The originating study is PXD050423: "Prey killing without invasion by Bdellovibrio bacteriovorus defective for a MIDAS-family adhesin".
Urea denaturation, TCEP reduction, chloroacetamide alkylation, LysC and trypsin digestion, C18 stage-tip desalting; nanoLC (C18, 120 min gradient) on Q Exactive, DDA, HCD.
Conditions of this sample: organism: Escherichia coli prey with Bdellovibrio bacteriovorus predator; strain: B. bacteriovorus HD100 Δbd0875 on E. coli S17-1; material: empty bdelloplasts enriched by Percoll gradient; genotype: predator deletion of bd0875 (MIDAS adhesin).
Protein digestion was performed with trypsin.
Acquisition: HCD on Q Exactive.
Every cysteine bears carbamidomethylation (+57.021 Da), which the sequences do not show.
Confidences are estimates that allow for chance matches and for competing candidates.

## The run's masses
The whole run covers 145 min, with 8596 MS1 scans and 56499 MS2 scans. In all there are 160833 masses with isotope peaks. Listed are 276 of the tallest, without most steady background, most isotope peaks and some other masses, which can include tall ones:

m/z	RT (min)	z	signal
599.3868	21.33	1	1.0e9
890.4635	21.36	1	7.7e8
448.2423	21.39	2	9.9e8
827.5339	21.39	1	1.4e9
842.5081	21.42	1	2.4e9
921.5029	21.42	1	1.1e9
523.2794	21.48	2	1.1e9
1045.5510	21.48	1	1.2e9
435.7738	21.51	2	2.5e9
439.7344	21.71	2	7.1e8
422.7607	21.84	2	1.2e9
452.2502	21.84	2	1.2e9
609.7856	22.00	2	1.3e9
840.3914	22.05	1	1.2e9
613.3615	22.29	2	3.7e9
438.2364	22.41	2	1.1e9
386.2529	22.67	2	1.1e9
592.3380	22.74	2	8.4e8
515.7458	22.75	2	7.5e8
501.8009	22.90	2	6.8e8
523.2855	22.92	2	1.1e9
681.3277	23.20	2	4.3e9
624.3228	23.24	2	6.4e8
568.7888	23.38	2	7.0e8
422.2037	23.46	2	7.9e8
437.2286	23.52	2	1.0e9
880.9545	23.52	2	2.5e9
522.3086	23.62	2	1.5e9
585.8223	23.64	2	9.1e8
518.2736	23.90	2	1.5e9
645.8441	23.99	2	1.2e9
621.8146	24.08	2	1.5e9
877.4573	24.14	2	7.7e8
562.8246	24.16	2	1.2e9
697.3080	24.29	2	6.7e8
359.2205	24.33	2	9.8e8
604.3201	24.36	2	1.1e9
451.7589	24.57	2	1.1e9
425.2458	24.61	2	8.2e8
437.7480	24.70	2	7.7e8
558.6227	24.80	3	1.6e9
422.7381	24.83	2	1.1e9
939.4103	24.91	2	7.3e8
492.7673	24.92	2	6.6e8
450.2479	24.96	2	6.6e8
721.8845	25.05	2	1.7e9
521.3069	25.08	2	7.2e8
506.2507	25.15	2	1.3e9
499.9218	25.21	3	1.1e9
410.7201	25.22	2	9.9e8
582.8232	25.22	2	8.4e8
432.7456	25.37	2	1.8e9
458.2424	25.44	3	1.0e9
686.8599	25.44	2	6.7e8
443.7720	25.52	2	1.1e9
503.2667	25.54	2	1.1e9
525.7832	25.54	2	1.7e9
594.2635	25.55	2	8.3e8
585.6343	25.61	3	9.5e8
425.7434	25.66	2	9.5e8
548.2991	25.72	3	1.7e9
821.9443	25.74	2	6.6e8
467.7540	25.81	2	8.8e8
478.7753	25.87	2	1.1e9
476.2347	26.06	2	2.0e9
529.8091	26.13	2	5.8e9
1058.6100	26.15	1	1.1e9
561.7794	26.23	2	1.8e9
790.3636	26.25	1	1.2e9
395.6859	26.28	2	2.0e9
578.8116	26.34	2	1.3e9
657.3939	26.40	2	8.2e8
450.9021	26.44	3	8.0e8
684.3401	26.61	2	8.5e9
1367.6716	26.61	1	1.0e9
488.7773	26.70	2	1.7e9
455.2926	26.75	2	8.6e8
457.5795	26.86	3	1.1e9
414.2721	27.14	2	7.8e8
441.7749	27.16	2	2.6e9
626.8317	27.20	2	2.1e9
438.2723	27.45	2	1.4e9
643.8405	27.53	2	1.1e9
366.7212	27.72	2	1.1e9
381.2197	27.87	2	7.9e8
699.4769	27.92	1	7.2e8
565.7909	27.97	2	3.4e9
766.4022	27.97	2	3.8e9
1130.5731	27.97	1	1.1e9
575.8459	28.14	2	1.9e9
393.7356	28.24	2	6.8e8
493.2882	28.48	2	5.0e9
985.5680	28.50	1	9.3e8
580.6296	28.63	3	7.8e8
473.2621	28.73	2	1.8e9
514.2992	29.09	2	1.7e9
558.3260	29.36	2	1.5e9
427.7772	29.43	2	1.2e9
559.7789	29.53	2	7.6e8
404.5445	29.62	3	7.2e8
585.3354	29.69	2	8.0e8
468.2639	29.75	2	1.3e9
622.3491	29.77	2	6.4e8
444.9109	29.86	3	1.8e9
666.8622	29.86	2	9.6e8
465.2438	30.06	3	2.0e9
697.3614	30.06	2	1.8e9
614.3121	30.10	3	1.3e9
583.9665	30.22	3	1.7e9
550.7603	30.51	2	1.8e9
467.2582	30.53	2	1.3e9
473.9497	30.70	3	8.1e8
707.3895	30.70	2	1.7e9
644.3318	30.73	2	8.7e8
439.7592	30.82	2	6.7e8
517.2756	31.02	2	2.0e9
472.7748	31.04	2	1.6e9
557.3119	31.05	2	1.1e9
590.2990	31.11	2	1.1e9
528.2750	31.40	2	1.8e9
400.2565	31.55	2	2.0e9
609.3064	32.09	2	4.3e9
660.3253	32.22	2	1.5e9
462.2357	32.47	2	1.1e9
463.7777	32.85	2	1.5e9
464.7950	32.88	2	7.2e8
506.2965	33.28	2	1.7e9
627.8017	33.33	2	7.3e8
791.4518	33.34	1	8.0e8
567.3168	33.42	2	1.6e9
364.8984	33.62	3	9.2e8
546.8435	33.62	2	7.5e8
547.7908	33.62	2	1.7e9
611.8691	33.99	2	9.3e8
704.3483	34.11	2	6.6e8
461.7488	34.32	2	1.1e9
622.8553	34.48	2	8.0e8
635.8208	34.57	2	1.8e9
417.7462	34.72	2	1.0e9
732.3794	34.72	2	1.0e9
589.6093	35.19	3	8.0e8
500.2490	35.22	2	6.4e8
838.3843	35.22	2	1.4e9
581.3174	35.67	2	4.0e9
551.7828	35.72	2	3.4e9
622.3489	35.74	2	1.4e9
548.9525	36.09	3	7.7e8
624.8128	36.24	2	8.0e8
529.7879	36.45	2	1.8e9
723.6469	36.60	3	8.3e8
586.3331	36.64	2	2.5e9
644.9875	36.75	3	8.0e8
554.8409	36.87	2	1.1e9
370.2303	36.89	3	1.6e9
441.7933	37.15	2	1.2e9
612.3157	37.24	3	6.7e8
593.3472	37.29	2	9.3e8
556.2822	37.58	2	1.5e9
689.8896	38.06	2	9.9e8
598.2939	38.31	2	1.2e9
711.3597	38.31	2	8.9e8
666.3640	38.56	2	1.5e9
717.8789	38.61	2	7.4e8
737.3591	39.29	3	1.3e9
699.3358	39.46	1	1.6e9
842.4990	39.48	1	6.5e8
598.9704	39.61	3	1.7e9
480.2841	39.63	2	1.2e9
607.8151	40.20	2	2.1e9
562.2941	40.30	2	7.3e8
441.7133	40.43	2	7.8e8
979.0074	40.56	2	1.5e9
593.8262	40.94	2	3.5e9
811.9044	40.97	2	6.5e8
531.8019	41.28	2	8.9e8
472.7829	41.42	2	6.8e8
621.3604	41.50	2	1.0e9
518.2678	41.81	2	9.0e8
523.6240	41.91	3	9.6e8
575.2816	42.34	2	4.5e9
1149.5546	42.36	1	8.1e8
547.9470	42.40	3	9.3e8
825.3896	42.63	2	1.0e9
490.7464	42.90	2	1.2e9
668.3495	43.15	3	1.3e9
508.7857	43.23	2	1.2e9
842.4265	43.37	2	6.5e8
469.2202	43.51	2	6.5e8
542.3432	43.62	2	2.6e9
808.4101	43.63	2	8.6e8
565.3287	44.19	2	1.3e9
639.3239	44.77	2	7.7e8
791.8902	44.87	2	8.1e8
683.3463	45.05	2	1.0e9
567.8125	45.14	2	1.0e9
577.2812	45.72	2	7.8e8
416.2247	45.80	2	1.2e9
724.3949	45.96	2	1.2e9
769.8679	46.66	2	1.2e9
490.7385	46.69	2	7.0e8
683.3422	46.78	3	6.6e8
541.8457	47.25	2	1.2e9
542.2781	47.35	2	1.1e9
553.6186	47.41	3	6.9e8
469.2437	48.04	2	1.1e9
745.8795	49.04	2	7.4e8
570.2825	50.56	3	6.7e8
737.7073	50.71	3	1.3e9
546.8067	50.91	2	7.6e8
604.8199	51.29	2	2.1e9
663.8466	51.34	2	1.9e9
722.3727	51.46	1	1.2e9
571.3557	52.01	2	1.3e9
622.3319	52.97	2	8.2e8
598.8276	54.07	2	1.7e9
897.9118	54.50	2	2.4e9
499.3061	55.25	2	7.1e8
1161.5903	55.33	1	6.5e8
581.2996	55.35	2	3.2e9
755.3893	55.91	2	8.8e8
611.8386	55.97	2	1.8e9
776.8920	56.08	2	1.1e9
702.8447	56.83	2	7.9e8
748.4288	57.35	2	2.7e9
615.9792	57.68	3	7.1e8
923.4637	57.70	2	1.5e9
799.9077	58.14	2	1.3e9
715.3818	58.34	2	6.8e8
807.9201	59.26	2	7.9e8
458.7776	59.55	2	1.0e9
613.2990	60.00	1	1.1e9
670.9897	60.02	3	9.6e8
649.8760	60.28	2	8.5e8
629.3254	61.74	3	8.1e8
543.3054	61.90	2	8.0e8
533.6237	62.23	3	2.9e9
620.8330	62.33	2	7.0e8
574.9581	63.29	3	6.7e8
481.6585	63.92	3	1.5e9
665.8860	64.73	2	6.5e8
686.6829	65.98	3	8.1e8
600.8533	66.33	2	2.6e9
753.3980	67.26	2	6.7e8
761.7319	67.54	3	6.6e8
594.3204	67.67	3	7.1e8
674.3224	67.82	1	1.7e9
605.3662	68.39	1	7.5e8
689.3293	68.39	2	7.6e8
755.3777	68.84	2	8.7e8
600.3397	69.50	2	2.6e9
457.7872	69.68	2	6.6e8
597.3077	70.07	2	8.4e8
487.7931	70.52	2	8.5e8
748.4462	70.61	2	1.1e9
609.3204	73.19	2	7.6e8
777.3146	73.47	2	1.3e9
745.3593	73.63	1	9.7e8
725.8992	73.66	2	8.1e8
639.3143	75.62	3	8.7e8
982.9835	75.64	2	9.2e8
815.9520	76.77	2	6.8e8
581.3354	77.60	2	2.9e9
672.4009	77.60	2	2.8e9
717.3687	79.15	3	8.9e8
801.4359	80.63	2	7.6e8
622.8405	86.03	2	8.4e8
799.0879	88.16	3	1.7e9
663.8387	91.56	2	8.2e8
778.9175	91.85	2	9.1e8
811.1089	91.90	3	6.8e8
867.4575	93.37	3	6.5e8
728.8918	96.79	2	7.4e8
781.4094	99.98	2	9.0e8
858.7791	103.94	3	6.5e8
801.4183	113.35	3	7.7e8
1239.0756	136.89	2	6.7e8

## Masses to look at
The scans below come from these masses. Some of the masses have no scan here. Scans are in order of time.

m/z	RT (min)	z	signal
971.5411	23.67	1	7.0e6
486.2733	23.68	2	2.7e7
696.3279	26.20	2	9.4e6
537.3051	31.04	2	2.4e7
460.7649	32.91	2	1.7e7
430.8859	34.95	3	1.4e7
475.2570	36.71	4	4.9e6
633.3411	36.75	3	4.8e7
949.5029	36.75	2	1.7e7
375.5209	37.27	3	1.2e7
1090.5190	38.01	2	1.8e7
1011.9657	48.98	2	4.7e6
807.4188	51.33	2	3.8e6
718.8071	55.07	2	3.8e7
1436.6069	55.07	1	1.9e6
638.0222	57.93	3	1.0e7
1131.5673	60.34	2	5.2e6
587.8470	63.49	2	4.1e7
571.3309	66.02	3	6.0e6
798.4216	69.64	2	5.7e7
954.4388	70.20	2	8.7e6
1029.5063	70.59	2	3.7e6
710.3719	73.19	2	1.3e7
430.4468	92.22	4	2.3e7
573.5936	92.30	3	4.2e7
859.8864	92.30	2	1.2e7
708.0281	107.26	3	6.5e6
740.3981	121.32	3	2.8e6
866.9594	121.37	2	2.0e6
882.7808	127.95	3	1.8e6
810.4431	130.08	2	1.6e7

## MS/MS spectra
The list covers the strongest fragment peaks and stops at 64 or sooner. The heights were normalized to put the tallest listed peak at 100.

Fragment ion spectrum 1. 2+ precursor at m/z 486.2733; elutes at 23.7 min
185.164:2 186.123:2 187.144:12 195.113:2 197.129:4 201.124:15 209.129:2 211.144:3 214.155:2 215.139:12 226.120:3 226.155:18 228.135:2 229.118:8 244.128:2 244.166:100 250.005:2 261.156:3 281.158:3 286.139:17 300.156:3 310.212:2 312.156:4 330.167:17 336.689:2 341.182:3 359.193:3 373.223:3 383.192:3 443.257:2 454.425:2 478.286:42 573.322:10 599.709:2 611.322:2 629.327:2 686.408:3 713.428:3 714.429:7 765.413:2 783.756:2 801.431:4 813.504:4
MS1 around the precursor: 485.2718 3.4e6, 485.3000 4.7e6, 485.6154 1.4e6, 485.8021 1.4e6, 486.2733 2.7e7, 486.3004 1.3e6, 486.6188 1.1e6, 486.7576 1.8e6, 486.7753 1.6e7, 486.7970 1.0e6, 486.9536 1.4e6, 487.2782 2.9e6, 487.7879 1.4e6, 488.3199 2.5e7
Peptide call: VADITLDPK (0.99)
Matched peaks: 187.144: internal-IT-CO | 197.129: internal-IT-H2O | 201.124: internal-DI-CO | 215.139: internal-IT | 226.155: y2-H2O | 229.118: internal-DI | 244.166: y2 | 286.139: b3 | 300.156: internal-ADI | 312.156: internal-DIT-H2O | 330.167: internal-DIT | 341.182: y3-H2O | 359.193: y3 | 573.322: y5 | 686.408: y6 | 801.431: y7

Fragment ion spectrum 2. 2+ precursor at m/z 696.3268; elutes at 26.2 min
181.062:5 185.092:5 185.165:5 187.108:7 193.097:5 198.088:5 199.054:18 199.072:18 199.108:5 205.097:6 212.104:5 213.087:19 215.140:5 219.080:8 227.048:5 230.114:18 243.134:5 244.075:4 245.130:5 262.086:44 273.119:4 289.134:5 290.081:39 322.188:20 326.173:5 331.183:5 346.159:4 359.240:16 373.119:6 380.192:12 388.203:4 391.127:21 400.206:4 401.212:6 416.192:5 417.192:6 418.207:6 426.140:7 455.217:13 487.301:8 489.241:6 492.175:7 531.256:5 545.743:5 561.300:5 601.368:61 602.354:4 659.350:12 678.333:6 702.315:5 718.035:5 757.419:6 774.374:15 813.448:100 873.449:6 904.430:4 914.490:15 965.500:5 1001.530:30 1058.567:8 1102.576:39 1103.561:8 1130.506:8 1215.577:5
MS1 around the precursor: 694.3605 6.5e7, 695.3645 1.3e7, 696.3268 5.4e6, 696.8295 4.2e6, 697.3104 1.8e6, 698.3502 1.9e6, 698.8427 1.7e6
Peptide call: CETSTPDLELAR (0.99)
Matched peaks: 185.092: internal-PD-CO | 199.108: internal-TP | 213.087: internal-PD | 215.140: internal-LE-CO | 243.134: internal-LE | 262.086: a2 | 290.081: b2 | 326.173: internal-PDL | 359.240: y3 | 373.119: b3-H2O | 391.127: b3 | 455.217: internal-PDLE | 601.368: y5 | 813.448: y7 | 914.490: y8 | 1001.530: y9 | 1102.576: y10

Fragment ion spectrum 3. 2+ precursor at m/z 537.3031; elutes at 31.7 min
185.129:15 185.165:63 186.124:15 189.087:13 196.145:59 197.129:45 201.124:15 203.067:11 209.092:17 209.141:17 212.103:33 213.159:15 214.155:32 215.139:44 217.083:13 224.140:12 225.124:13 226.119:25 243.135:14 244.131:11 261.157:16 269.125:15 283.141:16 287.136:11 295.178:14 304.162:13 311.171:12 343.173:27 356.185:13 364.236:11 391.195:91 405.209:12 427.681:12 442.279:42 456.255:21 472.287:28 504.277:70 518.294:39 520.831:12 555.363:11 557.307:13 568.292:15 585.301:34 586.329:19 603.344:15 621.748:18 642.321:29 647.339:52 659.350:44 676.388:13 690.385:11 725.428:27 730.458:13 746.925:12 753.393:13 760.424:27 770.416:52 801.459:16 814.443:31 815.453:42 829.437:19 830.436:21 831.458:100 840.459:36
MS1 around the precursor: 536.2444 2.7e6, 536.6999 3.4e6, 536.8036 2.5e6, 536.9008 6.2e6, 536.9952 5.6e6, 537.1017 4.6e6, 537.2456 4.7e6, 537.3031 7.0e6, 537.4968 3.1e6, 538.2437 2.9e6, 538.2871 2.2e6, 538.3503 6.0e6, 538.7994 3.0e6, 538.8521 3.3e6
Peptide call: QIALELTER via the M+1 peak (0.99)
Matched peaks: 214.155: a2 | 224.140: b2-H2O | 225.124: b2-NH3 | 287.136: y2-NH3 | 295.178: b3-H2O | 304.162: y2 | 405.209: y3 | 518.294: y4 | 647.339: y5 | 760.424: y6 | 831.458: y7

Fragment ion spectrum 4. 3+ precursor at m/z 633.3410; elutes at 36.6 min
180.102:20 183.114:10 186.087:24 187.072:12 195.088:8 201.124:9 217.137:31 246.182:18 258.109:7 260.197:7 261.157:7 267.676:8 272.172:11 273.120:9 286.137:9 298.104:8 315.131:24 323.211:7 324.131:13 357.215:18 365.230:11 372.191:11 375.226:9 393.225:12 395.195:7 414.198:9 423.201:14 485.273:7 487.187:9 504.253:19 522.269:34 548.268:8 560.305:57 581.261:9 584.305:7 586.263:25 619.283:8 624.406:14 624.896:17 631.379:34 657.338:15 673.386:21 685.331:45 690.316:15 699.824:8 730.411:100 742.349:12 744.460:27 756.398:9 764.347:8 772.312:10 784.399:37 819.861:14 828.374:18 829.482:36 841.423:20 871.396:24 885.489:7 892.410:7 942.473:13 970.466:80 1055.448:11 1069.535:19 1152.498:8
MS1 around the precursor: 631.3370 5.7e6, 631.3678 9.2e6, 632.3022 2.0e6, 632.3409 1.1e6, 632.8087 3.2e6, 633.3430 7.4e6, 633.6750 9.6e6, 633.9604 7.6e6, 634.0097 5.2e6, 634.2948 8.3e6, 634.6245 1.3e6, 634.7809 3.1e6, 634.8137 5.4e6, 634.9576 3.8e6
Peptide call: VVGHEYVGEVVGIGQEVK (0.99)
Matched peaks: 186.087: internal-GQ | 187.072: internal-GE | 195.088: internal-GH | 246.182: y2 | 258.109: internal-QE | 315.131: internal-GQE | 324.131: internal-GHE | 357.215: y3-H2O | 365.230: a4 | 375.226: y3 | 393.225: b4 | 414.198: internal-GQEV | 423.201: internal-VGHE | 485.273: y4-H2O | 504.253: b5-H2O | 522.269: b5 | 560.305: y5 | 657.338: a6 | 673.386: y6 | 685.331: b6 | 730.411: y7 | 784.399: b7 | 829.482: y8 | 841.423: b8 | 942.473: a9 | 970.466: b9 | 1069.535: b10

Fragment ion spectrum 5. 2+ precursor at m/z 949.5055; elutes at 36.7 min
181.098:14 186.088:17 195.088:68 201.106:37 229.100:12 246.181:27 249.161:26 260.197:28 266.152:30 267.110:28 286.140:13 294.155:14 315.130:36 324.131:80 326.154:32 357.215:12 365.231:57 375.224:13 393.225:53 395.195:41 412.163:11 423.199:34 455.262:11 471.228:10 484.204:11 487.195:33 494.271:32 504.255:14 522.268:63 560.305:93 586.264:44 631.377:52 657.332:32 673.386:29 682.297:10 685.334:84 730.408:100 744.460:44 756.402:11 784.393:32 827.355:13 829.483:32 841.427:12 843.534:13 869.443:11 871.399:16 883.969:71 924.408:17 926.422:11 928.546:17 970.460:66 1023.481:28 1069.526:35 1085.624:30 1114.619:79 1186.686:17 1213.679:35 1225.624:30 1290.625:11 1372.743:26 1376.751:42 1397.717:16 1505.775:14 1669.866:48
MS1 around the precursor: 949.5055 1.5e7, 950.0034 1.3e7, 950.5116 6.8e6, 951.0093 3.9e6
The same neutral mass as scan 4, in a different charge state and at about the same time. Recurring here: scan 4's b9, b10, y2, y3, y5, y6, y7 and y8.
Peptide call: VVGHEYVGEVVGIGQEVK (0.99)
Matched peaks: 186.088: internal-GQ | 195.088: internal-GH | 246.181: y2 | 267.110: internal-HE | 286.140: internal-VGE | 294.155: internal-VGH | 315.130: internal-GQE | 324.131: internal-GHE | 357.215: y3-H2O | 365.231: a4 | 375.224: y3 | 393.225: b4 | 423.199: internal-VGHE | 487.195: internal-GHEY | 494.271: a5 | 504.255: b5-H2O | 522.268: b5 | 560.305: y5 | 657.332: a6 | 673.386: y6 | 685.334: b6 | 730.408: y7 | 756.402: a7 | 784.393: b7 | 829.483: y8 | 841.427: b8 | 928.546: y9 | 970.460: b9 | 1069.526: b10 | 1114.619: y11 | 1213.679: y12 | 1225.624: b12 | 1376.751: y13 | 1505.775: y14

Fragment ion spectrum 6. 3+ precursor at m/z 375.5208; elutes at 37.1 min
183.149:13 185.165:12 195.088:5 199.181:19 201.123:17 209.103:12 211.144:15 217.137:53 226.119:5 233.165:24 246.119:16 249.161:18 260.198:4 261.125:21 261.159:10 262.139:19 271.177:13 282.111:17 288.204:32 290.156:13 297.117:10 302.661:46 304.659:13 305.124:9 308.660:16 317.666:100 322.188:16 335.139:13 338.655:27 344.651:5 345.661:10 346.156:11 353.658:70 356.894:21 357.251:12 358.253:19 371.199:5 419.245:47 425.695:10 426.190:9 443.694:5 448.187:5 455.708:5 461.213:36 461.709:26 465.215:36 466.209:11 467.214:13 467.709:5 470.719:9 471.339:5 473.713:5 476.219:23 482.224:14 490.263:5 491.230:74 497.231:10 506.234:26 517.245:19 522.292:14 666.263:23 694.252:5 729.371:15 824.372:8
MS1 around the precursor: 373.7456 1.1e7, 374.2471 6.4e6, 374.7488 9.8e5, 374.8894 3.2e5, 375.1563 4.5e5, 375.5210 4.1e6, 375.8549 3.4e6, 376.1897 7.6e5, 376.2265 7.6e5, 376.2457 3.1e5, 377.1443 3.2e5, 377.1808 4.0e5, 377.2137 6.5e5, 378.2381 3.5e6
Peptide call: IALASPDMIR with a calcium ion in place of two protons (+37.947 Da) (unlocalised) (0.40)
Matched peaks: 271.177: y2-NH3 | 288.204: y2 | 335.139: y5²⁺ | 419.245: y3 | 461.709: y8-H2O²⁺ | 470.719: y8²⁺ | 497.231: y9-H2O²⁺ | 506.234: y9²⁺

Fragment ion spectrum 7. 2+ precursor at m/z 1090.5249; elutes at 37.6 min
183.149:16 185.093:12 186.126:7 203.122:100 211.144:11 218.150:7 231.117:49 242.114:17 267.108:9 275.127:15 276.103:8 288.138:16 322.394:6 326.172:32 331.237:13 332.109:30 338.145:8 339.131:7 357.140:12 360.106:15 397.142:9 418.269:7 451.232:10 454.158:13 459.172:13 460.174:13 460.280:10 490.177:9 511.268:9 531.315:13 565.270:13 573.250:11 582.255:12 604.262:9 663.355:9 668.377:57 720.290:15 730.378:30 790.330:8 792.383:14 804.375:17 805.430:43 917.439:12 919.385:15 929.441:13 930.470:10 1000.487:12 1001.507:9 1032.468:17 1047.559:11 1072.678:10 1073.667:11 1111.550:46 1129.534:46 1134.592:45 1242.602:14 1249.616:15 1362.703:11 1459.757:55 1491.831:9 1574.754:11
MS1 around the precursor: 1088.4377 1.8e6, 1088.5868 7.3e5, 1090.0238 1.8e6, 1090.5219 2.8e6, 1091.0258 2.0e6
Peptide call: MVGTTDDPIDSLEHHAEIAK via the M+1 peak (0.99)
Matched peaks: 183.149: internal-PI-CO | 203.122: a2 | 211.144: internal-PI | 218.150: y2 | 231.117: b2 | 267.108: internal-EH | 275.127: internal-HH | 288.138: b3 | 326.172: internal-DPI | 331.237: y3 | 332.109: internal-TDD | 338.145: internal-HAE | 451.232: internal-HAEI | 460.280: y4 | 531.315: y5 | 668.377: y6 | 720.290: b7 | 730.378: y13²⁺ | 805.430: y7 | 917.439: y8-NH3 | 1047.559: y9 | 1134.592: y10 | 1249.616: y11 | 1362.703: y12 | 1459.757: y13

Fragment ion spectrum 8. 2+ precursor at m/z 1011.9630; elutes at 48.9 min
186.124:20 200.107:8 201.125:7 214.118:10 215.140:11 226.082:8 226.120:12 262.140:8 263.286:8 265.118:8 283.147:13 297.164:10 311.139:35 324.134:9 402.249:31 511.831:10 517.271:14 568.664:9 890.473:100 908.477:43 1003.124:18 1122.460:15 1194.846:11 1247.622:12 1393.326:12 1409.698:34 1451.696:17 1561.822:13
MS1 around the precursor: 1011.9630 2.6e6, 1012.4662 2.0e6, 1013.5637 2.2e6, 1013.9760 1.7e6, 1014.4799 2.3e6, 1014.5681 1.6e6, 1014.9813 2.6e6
Peptide call: NVNEDGFENNPYLDQVR (0.90)
Matched peaks: 186.124: a2 | 214.118: b2 | 311.139: b3-NH3 | 402.249: y3 | 517.271: y4 | 890.473: y7 | 1247.622: y10 | 1451.696: y12

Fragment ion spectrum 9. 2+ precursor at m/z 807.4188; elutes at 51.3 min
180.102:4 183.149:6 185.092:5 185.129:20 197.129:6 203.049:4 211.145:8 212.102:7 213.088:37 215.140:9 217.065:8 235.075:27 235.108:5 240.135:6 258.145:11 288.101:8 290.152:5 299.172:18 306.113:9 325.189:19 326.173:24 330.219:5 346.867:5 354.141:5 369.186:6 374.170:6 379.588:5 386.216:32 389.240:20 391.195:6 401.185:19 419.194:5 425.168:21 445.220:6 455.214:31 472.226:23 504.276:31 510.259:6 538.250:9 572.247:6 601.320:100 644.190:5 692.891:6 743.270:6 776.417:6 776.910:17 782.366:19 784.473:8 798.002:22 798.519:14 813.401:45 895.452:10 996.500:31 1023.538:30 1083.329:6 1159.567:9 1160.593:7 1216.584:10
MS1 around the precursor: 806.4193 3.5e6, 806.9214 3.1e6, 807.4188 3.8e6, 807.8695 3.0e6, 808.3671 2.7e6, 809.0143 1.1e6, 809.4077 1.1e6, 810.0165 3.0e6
Peptide call: ALM(ox)SAVPIPDPDLEK via the M+2 peak (0.99)
Matched peaks: 185.129: b2 | 258.145: y2-H2O | 288.101: internal-M(ox)SA-H2O | 306.113: internal-M(ox)SA | 326.173: internal-IPD | 389.240: y3 | 401.185: b4-H2O | 419.194: b4 | 425.168: internal-PDPD | 455.214: internal-PDLE | 472.226: b5-H2O | 538.250: internal-PDPDL | 601.320: y5 | 813.401: y7 | 1023.538: y9

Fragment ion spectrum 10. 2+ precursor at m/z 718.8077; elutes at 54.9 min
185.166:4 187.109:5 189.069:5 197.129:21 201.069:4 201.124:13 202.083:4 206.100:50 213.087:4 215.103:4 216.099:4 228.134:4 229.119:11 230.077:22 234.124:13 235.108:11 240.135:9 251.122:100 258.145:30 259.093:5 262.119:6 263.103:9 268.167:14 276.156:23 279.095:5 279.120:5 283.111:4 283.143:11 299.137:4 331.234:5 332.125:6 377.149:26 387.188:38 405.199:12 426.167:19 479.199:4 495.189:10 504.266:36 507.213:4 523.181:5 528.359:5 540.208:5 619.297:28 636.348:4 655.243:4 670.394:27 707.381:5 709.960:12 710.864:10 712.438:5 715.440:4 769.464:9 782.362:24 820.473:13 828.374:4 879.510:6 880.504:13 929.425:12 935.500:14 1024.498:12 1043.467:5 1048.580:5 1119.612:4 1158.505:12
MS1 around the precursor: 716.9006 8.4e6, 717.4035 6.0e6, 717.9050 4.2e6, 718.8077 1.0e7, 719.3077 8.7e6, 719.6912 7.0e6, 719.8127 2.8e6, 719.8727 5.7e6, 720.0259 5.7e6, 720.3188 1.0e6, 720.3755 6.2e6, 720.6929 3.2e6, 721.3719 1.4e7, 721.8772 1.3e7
Peptide call: MFDNFYDVEEK (0.99)
Matched peaks: 187.109: internal-DV-CO | 201.124: internal-VE-CO | 202.083: internal-DN-CO | 215.103: internal-DV | 229.119: internal-VE | 230.077: internal-DN | 234.124: internal-NF-CO | 235.108: internal-FD-CO | 251.122: a2 | 258.145: y2-H2O | 259.093: internal-EE | 262.119: internal-NF | 263.103: internal-FD | 276.156: y2 | 279.120: b2 | 377.149: internal-FDN | 387.188: y3-H2O | 405.199: y3 | 426.167: internal-FYD | 504.266: y4 | 507.213: internal-YDVE | 540.208: internal-DNFY | 619.297: y5 | 655.243: b5 | 782.362: y6 | 929.425: y7 | 1043.467: y8 | 1158.505: y9

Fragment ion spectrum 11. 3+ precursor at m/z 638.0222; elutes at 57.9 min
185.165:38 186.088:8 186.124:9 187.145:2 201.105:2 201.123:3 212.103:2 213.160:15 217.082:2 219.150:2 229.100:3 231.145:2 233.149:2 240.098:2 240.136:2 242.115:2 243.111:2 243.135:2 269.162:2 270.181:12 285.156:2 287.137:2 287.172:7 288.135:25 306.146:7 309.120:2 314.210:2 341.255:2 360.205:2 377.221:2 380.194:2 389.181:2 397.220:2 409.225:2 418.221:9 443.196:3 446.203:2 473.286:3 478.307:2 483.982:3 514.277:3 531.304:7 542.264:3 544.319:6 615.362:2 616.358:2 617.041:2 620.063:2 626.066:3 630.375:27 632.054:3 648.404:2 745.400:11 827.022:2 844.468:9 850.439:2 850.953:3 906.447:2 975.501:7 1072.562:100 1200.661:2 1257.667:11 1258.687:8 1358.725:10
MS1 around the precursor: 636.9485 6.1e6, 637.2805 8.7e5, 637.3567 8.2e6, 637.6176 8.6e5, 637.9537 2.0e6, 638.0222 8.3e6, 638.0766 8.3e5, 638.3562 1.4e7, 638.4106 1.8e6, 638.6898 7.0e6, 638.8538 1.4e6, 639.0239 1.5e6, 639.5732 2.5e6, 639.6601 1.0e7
Peptide call: IVGVGQTGKPMVDVIGWR (0.99)
Matched peaks: 185.165: a2 | 186.088: internal-GQ | 186.124: internal-GK | 201.105: internal-PM-CO | 213.160: b2 | 229.100: internal-PM | 269.162: internal-TGK-H2O | 270.181: b3 | 285.156: internal-VGQ | 287.137: internal-GQT | 287.172: internal-TGK | 418.221: y3 | 443.196: internal-PMVD | 514.277: y4-NH3 | 531.304: y4 | 542.264: internal-PMVDV | 630.375: y5 | 745.400: y6 | 844.468: y7 | 975.501: y8 | 1072.562: y9 | 1200.661: y10 | 1257.667: y11 | 1358.725: y12

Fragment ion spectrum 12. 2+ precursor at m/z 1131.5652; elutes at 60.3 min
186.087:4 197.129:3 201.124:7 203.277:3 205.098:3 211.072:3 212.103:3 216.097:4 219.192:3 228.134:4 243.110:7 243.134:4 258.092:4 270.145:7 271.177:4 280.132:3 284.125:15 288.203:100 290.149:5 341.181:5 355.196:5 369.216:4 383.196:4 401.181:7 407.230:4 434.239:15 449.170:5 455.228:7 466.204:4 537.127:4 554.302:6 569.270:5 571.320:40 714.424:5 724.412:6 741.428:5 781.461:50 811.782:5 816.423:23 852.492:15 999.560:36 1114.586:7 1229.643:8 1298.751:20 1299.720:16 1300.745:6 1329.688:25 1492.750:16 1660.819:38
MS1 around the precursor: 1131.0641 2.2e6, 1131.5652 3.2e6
Peptide call: no reliable match

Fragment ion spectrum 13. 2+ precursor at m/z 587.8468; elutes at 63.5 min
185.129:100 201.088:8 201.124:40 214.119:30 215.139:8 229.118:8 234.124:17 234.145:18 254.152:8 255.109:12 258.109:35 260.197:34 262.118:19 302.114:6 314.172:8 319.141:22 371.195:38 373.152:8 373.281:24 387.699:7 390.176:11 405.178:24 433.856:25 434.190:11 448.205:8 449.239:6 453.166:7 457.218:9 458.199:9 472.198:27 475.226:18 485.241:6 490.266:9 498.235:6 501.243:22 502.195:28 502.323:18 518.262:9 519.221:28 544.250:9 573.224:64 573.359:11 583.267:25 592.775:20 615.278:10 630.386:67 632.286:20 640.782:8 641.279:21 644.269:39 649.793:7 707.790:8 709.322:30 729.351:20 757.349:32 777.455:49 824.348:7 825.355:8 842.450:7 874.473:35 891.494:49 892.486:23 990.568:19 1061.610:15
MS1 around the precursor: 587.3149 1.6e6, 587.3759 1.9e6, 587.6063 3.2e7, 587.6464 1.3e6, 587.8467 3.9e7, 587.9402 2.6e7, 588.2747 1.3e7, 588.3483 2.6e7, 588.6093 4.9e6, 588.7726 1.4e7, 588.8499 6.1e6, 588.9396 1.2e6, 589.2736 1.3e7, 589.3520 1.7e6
Peptide call: LAVNFGAEILK (0.99)
Matched peaks: 185.129: b2 | 258.109: internal-GAE | 260.197: y2 | 314.172: internal-AEI | 319.141: internal-NFG | 371.195: internal-GAEI | 373.281: y3 | 390.176: internal-NFGA | 405.178: internal-FGAE | 502.323: y4 | 573.359: y5 | 630.386: y6 | 777.455: y7 | 874.473: y8-NH3 | 891.494: y8 | 990.568: y9 | 1061.610: y10

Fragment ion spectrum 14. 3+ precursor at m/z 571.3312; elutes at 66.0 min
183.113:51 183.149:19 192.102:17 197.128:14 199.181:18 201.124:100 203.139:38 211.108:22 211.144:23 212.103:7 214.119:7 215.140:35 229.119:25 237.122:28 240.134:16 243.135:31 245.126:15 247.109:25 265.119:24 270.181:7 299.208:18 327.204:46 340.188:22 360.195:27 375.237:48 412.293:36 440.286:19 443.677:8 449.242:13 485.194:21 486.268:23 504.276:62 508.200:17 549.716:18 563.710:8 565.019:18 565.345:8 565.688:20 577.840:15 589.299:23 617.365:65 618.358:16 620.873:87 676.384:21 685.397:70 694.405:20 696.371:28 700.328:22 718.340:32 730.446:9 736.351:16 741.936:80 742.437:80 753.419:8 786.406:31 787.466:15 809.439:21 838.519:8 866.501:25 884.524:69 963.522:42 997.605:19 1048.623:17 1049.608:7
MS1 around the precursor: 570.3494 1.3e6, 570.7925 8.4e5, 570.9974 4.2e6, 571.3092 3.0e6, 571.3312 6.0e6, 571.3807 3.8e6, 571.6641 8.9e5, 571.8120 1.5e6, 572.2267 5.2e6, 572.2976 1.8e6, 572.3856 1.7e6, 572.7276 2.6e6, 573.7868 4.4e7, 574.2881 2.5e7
Peptide call: EVLESRLPGILELSR via the M+1 peak (0.99)
Matched peaks: 183.149: internal-LP-CO | 201.124: a2 | 211.108: b2-H2O | 211.144: internal-LP | 215.140: internal-LE-CO | 229.119: b2 | 243.135: internal-LE | 245.126: y2-NH3 | 375.237: y3 | 486.268: y4-H2O | 504.276: y4 | 617.365: y5 | 620.873: y11²⁺ | 676.384: y12-H2O²⁺ | 685.397: y12²⁺ | 696.371: b6-H2O | 730.446: y6 | 741.936: y13²⁺ | 742.437: y13²⁺ iso1 | 787.466: y7 | 866.501: y8-H2O | 884.524: y8 | 963.522: b9-H2O | 997.605: y9

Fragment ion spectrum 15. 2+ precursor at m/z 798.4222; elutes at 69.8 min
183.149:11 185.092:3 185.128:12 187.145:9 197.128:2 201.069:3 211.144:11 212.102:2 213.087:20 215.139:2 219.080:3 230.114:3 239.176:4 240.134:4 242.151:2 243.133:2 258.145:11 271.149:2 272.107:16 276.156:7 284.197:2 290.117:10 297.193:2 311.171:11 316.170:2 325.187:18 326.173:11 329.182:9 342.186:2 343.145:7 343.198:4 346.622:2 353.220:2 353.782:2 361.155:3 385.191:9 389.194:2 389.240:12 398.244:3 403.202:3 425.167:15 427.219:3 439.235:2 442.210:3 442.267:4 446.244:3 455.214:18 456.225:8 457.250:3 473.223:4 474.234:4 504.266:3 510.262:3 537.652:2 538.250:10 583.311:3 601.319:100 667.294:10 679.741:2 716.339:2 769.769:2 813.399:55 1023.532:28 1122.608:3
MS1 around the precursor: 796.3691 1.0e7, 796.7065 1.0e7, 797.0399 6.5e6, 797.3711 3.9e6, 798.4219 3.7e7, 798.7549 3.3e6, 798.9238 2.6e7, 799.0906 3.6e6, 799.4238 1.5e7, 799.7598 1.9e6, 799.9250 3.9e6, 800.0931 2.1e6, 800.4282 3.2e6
Peptide call: ALMSAVPIPDPDLEK (0.99)
Matched peaks: 183.149: internal-PI-CO | 185.092: internal-PD-CO | 185.128: b2 | 197.128: internal-VP | 201.069: internal-MS-H2O | 211.144: internal-PI | 213.087: internal-PD | 215.139: internal-LE-CO | 219.080: internal-MS | 243.133: internal-LE | 258.145: y2-H2O | 272.107: internal-MSA-H2O | 276.156: y2 | 290.117: internal-MSA | 316.170: b3 | 326.173: internal-IPD | 385.191: b4-H2O | 389.240: y3 | 403.202: b4 | 425.167: internal-PDPD | 446.244: a5 | 455.214: internal-PDLE | 456.225: b5-H2O | 474.234: b5 | 504.266: y4 | 538.250: internal-PDPDL | 583.311: y5-H2O | 601.319: y5 | 667.294: internal-PDPDLE | 716.339: y6 | 813.399: y7 | 1023.532: y9 | 1122.608: y10

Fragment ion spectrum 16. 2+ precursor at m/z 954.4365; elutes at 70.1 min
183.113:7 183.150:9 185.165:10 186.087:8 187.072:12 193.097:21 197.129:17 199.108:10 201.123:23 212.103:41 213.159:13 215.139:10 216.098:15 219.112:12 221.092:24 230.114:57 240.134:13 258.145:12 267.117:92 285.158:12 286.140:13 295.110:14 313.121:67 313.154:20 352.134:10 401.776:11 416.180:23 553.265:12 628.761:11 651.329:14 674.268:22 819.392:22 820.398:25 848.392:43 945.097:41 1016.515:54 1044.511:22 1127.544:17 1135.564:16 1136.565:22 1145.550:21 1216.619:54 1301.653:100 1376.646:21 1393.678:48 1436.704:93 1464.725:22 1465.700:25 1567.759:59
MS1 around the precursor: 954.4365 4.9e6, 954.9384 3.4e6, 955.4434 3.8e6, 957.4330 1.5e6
Peptide call: TGEQFERPVTVGYMYM (0.90)
Matched peaks: 240.134: internal-TVG-H2O | 258.145: internal-TVG | 295.110: y2-H2O | 313.121: y2 | 352.134: internal-GYM | 416.180: b4 | 651.329: b12²⁺ | 674.268: b6-H2O | 820.398: a7 | 848.392: b7 | 1016.515: a9 | 1044.511: b9 | 1127.544: b10-H2O | 1145.550: b10 | 1301.653: b12 | 1464.725: b13

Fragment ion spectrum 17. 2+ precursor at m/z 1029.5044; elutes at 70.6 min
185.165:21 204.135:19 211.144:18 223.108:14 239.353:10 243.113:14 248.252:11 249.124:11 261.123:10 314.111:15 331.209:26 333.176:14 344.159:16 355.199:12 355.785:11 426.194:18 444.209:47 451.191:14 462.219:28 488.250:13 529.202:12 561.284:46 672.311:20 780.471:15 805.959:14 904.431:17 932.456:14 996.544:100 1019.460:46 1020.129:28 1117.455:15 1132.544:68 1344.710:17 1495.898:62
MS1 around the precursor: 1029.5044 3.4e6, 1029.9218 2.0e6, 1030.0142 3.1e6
Peptide call: ASYSGFTLVLDSQQVEEGK (0.90)
Matched peaks: 204.135: y2 | 333.176: y3 | 444.209: y4-H2O | 462.219: y4 | 561.284: y5 | 672.311: y6-NH3 | 904.431: y8 | 1019.460: y9 | 1132.544: y10 | 1344.710: y12

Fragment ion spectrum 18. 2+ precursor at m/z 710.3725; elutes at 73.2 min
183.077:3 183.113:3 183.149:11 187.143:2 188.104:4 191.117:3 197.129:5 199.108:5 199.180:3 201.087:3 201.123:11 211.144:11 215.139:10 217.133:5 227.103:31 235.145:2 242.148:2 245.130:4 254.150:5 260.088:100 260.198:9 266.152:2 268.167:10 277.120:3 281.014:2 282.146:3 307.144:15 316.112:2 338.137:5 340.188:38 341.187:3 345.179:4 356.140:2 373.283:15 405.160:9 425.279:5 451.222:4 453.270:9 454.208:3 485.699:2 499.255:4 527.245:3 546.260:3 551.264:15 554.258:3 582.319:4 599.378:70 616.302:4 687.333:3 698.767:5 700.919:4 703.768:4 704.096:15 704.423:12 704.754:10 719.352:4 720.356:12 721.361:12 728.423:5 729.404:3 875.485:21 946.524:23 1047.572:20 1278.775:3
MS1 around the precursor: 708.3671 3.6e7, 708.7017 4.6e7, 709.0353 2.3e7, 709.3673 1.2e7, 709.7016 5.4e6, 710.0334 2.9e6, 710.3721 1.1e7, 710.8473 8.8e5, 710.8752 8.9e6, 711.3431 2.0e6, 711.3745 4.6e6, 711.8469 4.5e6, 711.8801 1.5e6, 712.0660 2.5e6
Peptide call: SGDLTAFEPELLK (0.99)
Matched peaks: 187.143: internal-LT-CO | 197.129: internal-LT-H2O | 199.108: internal-EP-CO | 215.139: internal-LT | 227.103: internal-EP | 260.088: b3 | 260.198: y2 | 277.120: internal-FE | 340.188: internal-PEL | 373.283: y3 | 453.270: internal-PELL | 527.245: b6-H2O | 599.378: y5 | 728.423: y6 | 875.485: y7 | 946.524: y8 | 1047.572: y9

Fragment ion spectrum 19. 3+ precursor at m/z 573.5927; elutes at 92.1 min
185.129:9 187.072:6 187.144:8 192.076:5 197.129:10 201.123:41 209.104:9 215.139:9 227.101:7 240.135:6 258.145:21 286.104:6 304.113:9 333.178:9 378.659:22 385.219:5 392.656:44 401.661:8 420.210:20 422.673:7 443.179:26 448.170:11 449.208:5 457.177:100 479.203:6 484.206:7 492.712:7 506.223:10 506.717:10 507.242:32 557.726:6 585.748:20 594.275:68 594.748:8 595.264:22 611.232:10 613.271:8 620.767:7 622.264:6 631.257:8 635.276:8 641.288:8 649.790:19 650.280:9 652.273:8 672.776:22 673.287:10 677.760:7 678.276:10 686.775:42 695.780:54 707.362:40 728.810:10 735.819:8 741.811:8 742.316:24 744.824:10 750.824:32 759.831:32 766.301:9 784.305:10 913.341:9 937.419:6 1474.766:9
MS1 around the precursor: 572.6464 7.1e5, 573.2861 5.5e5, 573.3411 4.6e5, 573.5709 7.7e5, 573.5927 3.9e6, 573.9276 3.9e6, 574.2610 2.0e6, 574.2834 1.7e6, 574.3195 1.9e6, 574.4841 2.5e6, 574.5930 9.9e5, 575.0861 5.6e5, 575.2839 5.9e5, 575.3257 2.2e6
Peptide call: SLSDTLEEVLSSSGEK with a calcium ion in place of two protons (+37.947 Da) (unlocalised) (0.90)
Matched peaks: 201.123: b2 | 258.145: y2-H2O | 333.178: y3 | 420.210: y4 | 507.242: y5 | 594.275: y6 | 707.362: y7 | 750.824: y14-H2O²⁺ | 759.831: y14²⁺ | 766.301: b7-H2O | 784.305: b7 | 913.341: b8

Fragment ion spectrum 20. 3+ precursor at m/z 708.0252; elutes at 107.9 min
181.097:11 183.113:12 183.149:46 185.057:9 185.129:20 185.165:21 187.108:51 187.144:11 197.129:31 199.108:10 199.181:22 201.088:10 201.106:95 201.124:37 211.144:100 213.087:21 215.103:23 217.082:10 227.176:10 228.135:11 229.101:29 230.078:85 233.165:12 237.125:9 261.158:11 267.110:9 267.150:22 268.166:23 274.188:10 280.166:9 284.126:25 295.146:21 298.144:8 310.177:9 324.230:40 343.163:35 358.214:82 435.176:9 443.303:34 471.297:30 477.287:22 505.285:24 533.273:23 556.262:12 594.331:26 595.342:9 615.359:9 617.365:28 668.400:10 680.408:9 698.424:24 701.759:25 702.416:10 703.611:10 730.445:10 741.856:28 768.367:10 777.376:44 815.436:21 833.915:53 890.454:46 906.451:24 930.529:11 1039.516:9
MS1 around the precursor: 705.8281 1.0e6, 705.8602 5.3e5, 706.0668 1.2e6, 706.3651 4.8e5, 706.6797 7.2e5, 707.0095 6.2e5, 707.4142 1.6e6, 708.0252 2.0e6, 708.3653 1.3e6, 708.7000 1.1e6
Peptide call: DNLLLASPGSSDEALSEILR plus a sodium ion in place of a proton (+21.982 Da), site not determined (0.40)
Matched peaks: 230.078: b2 | 343.163: b3 | 617.365: y5 | 730.445: y6 | 741.856: y14²⁺ | 768.367: y15-H2O²⁺ | 777.376: y15²⁺ | 833.915: y16²⁺ | 890.454: y17²⁺ | 930.529: y8

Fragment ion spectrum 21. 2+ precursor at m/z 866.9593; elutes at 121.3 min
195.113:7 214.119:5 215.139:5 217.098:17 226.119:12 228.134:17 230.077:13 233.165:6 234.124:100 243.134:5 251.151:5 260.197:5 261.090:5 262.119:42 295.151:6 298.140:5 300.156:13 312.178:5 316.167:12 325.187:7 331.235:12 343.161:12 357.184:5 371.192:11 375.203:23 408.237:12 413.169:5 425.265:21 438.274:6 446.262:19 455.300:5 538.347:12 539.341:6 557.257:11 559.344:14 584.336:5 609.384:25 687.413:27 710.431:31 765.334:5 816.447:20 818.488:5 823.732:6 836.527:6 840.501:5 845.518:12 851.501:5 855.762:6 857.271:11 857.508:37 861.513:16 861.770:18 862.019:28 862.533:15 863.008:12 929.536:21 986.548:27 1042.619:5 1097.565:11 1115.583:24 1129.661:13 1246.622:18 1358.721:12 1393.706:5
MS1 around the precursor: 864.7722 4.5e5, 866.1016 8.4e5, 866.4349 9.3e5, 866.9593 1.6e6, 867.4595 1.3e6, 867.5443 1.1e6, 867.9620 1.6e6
Peptide call: NFINDSLLEGAIDALK (0.99)
Matched peaks: 234.124: a2 | 260.197: y2 | 262.119: b2 | 300.156: internal-LEG | 331.235: y3 | 343.161: internal-IND | 371.192: internal-LEGA | 375.203: b3 | 446.262: y4 | 559.344: y5 | 687.413: y7 | 816.447: y8 | 929.536: y9 | 1042.619: y10 | 1129.661: y11 | 1358.721: y13

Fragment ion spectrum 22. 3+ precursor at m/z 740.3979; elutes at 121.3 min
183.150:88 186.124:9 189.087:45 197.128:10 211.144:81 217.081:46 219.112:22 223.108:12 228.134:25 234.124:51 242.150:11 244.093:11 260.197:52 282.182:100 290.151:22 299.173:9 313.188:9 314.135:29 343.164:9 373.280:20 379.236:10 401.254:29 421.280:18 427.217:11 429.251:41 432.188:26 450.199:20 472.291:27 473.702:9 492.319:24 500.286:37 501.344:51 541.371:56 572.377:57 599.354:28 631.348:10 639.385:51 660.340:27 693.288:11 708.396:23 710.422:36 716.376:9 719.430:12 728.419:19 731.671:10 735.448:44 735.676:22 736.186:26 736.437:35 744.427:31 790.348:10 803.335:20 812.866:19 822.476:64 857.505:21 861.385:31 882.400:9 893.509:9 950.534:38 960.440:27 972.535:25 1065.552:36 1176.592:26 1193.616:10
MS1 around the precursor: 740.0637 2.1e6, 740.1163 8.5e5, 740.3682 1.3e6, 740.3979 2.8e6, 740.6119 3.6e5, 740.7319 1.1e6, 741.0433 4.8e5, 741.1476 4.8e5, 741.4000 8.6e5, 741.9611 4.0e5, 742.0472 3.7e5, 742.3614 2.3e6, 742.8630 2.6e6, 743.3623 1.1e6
Peptide call: SEPLPLAFAVQDGASYAGAILK via the M+1 peak (0.99)
Matched peaks: 189.087: a2 | 217.081: b2 | 242.150: internal-GAI | 244.093: internal-DGA | 260.197: y2 | 282.182: internal-PLA | 290.151: internal-AFA | 299.173: internal-AVQ | 313.188: internal-AGAI | 314.135: b3 | 343.164: internal-VQD | 373.280: y3 | 421.280: internal-PLPL | 427.217: b4 | 429.251: internal-PLAF | 492.319: internal-PLPLA | 500.286: internal-PLAFA | 501.344: y5 | 572.377: y6 | 599.354: internal-PLAFAV | 639.385: internal-PLPLAF | 708.396: b7 | 735.448: y7 | 822.476: y8 | 893.509: y9 | 950.534: y10 | 1065.552: y11 | 1176.592: y12-NH3 | 1193.616: y12

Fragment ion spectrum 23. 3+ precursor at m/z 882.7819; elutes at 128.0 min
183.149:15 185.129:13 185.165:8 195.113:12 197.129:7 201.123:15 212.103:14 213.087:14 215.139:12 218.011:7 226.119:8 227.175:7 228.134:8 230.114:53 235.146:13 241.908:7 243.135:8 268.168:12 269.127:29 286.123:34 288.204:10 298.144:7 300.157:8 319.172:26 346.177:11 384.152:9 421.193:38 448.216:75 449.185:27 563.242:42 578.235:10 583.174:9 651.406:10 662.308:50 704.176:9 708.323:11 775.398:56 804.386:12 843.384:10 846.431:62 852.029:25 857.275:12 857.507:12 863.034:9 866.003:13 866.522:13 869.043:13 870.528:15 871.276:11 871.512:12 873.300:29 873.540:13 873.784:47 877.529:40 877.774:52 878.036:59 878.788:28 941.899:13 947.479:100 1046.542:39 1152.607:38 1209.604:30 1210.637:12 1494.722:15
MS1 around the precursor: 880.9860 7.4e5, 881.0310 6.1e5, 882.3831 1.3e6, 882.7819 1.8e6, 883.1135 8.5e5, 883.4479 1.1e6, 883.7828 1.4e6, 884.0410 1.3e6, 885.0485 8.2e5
Peptide call: AIFPNPNGDLLPGMYVTALVDEGSR (0.90)
Matched peaks: 185.129: b2 | 268.168: internal-LPG | 286.123: internal-PGM | 319.172: y3 | 384.152: internal-PNGD | 448.216: y4 | 449.185: internal-PGMY | 563.242: y5 | 662.308: y6 | 775.398: y7 | 846.431: y8 | 947.479: y9 | 1046.542: y10 | 1152.607: b11 | 1209.604: y11 | 1494.722: y14

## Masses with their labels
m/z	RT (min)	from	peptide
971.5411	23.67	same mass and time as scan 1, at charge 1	VADITLDPK
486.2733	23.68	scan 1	VADITLDPK
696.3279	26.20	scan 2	CETSTPDLELAR
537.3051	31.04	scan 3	QIALELTER via the M+1 peak
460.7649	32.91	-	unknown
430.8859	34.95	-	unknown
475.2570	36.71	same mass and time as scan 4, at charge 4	VVGHEYVGEVVGIGQEVK
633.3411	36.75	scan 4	VVGHEYVGEVVGIGQEVK
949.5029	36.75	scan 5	VVGHEYVGEVVGIGQEVK
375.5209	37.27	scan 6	IALASPDMIR with a calcium ion in place of two protons (+37.947 Da); the site is not settled (only a guess)
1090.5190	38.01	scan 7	MVGTTDDPIDSLEHHAEIAK via the M+1 peak
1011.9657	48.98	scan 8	NVNEDGFENNPYLDQVR
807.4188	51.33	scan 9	ALM(ox)SAVPIPDPDLEK via the M+2 peak
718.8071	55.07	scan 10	MFDNFYDVEEK
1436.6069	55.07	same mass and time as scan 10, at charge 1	MFDNFYDVEEK
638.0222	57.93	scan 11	IVGVGQTGKPMVDVIGWR
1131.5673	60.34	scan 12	unknown
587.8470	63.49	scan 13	LAVNFGAEILK
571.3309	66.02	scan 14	EVLESRLPGILELSR via the M+1 peak
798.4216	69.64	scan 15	ALMSAVPIPDPDLEK
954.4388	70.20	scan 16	TGEQFERPVTVGYMYM
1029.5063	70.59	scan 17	ASYSGFTLVLDSQQVEEGK
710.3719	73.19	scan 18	SGDLTAFEPELLK
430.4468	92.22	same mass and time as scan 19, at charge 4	SLSDTLEEVLSSSGEK, carrying a calcium ion in place of two protons (+37.947 Da) at an undetermined site
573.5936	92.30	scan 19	SLSDTLEEVLSSSGEK with a calcium ion in place of two protons (+37.947 Da); the site is not settled
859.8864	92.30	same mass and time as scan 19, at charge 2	SLSDTLEEVLSSSGEK, carrying a calcium ion in place of two protons (+37.947 Da) at an undetermined site
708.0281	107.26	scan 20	DNLLLASPGSSDEALSEILR, carrying a sodium ion in place of a proton (+21.982 Da) at an undetermined site (only a guess)
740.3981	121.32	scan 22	SEPLPLAFAVQDGASYAGAILK via the M+1 peak
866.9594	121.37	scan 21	NFINDSLLEGAIDALK
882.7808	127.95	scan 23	AIFPNPNGDLLPGMYVTALVDEGSR
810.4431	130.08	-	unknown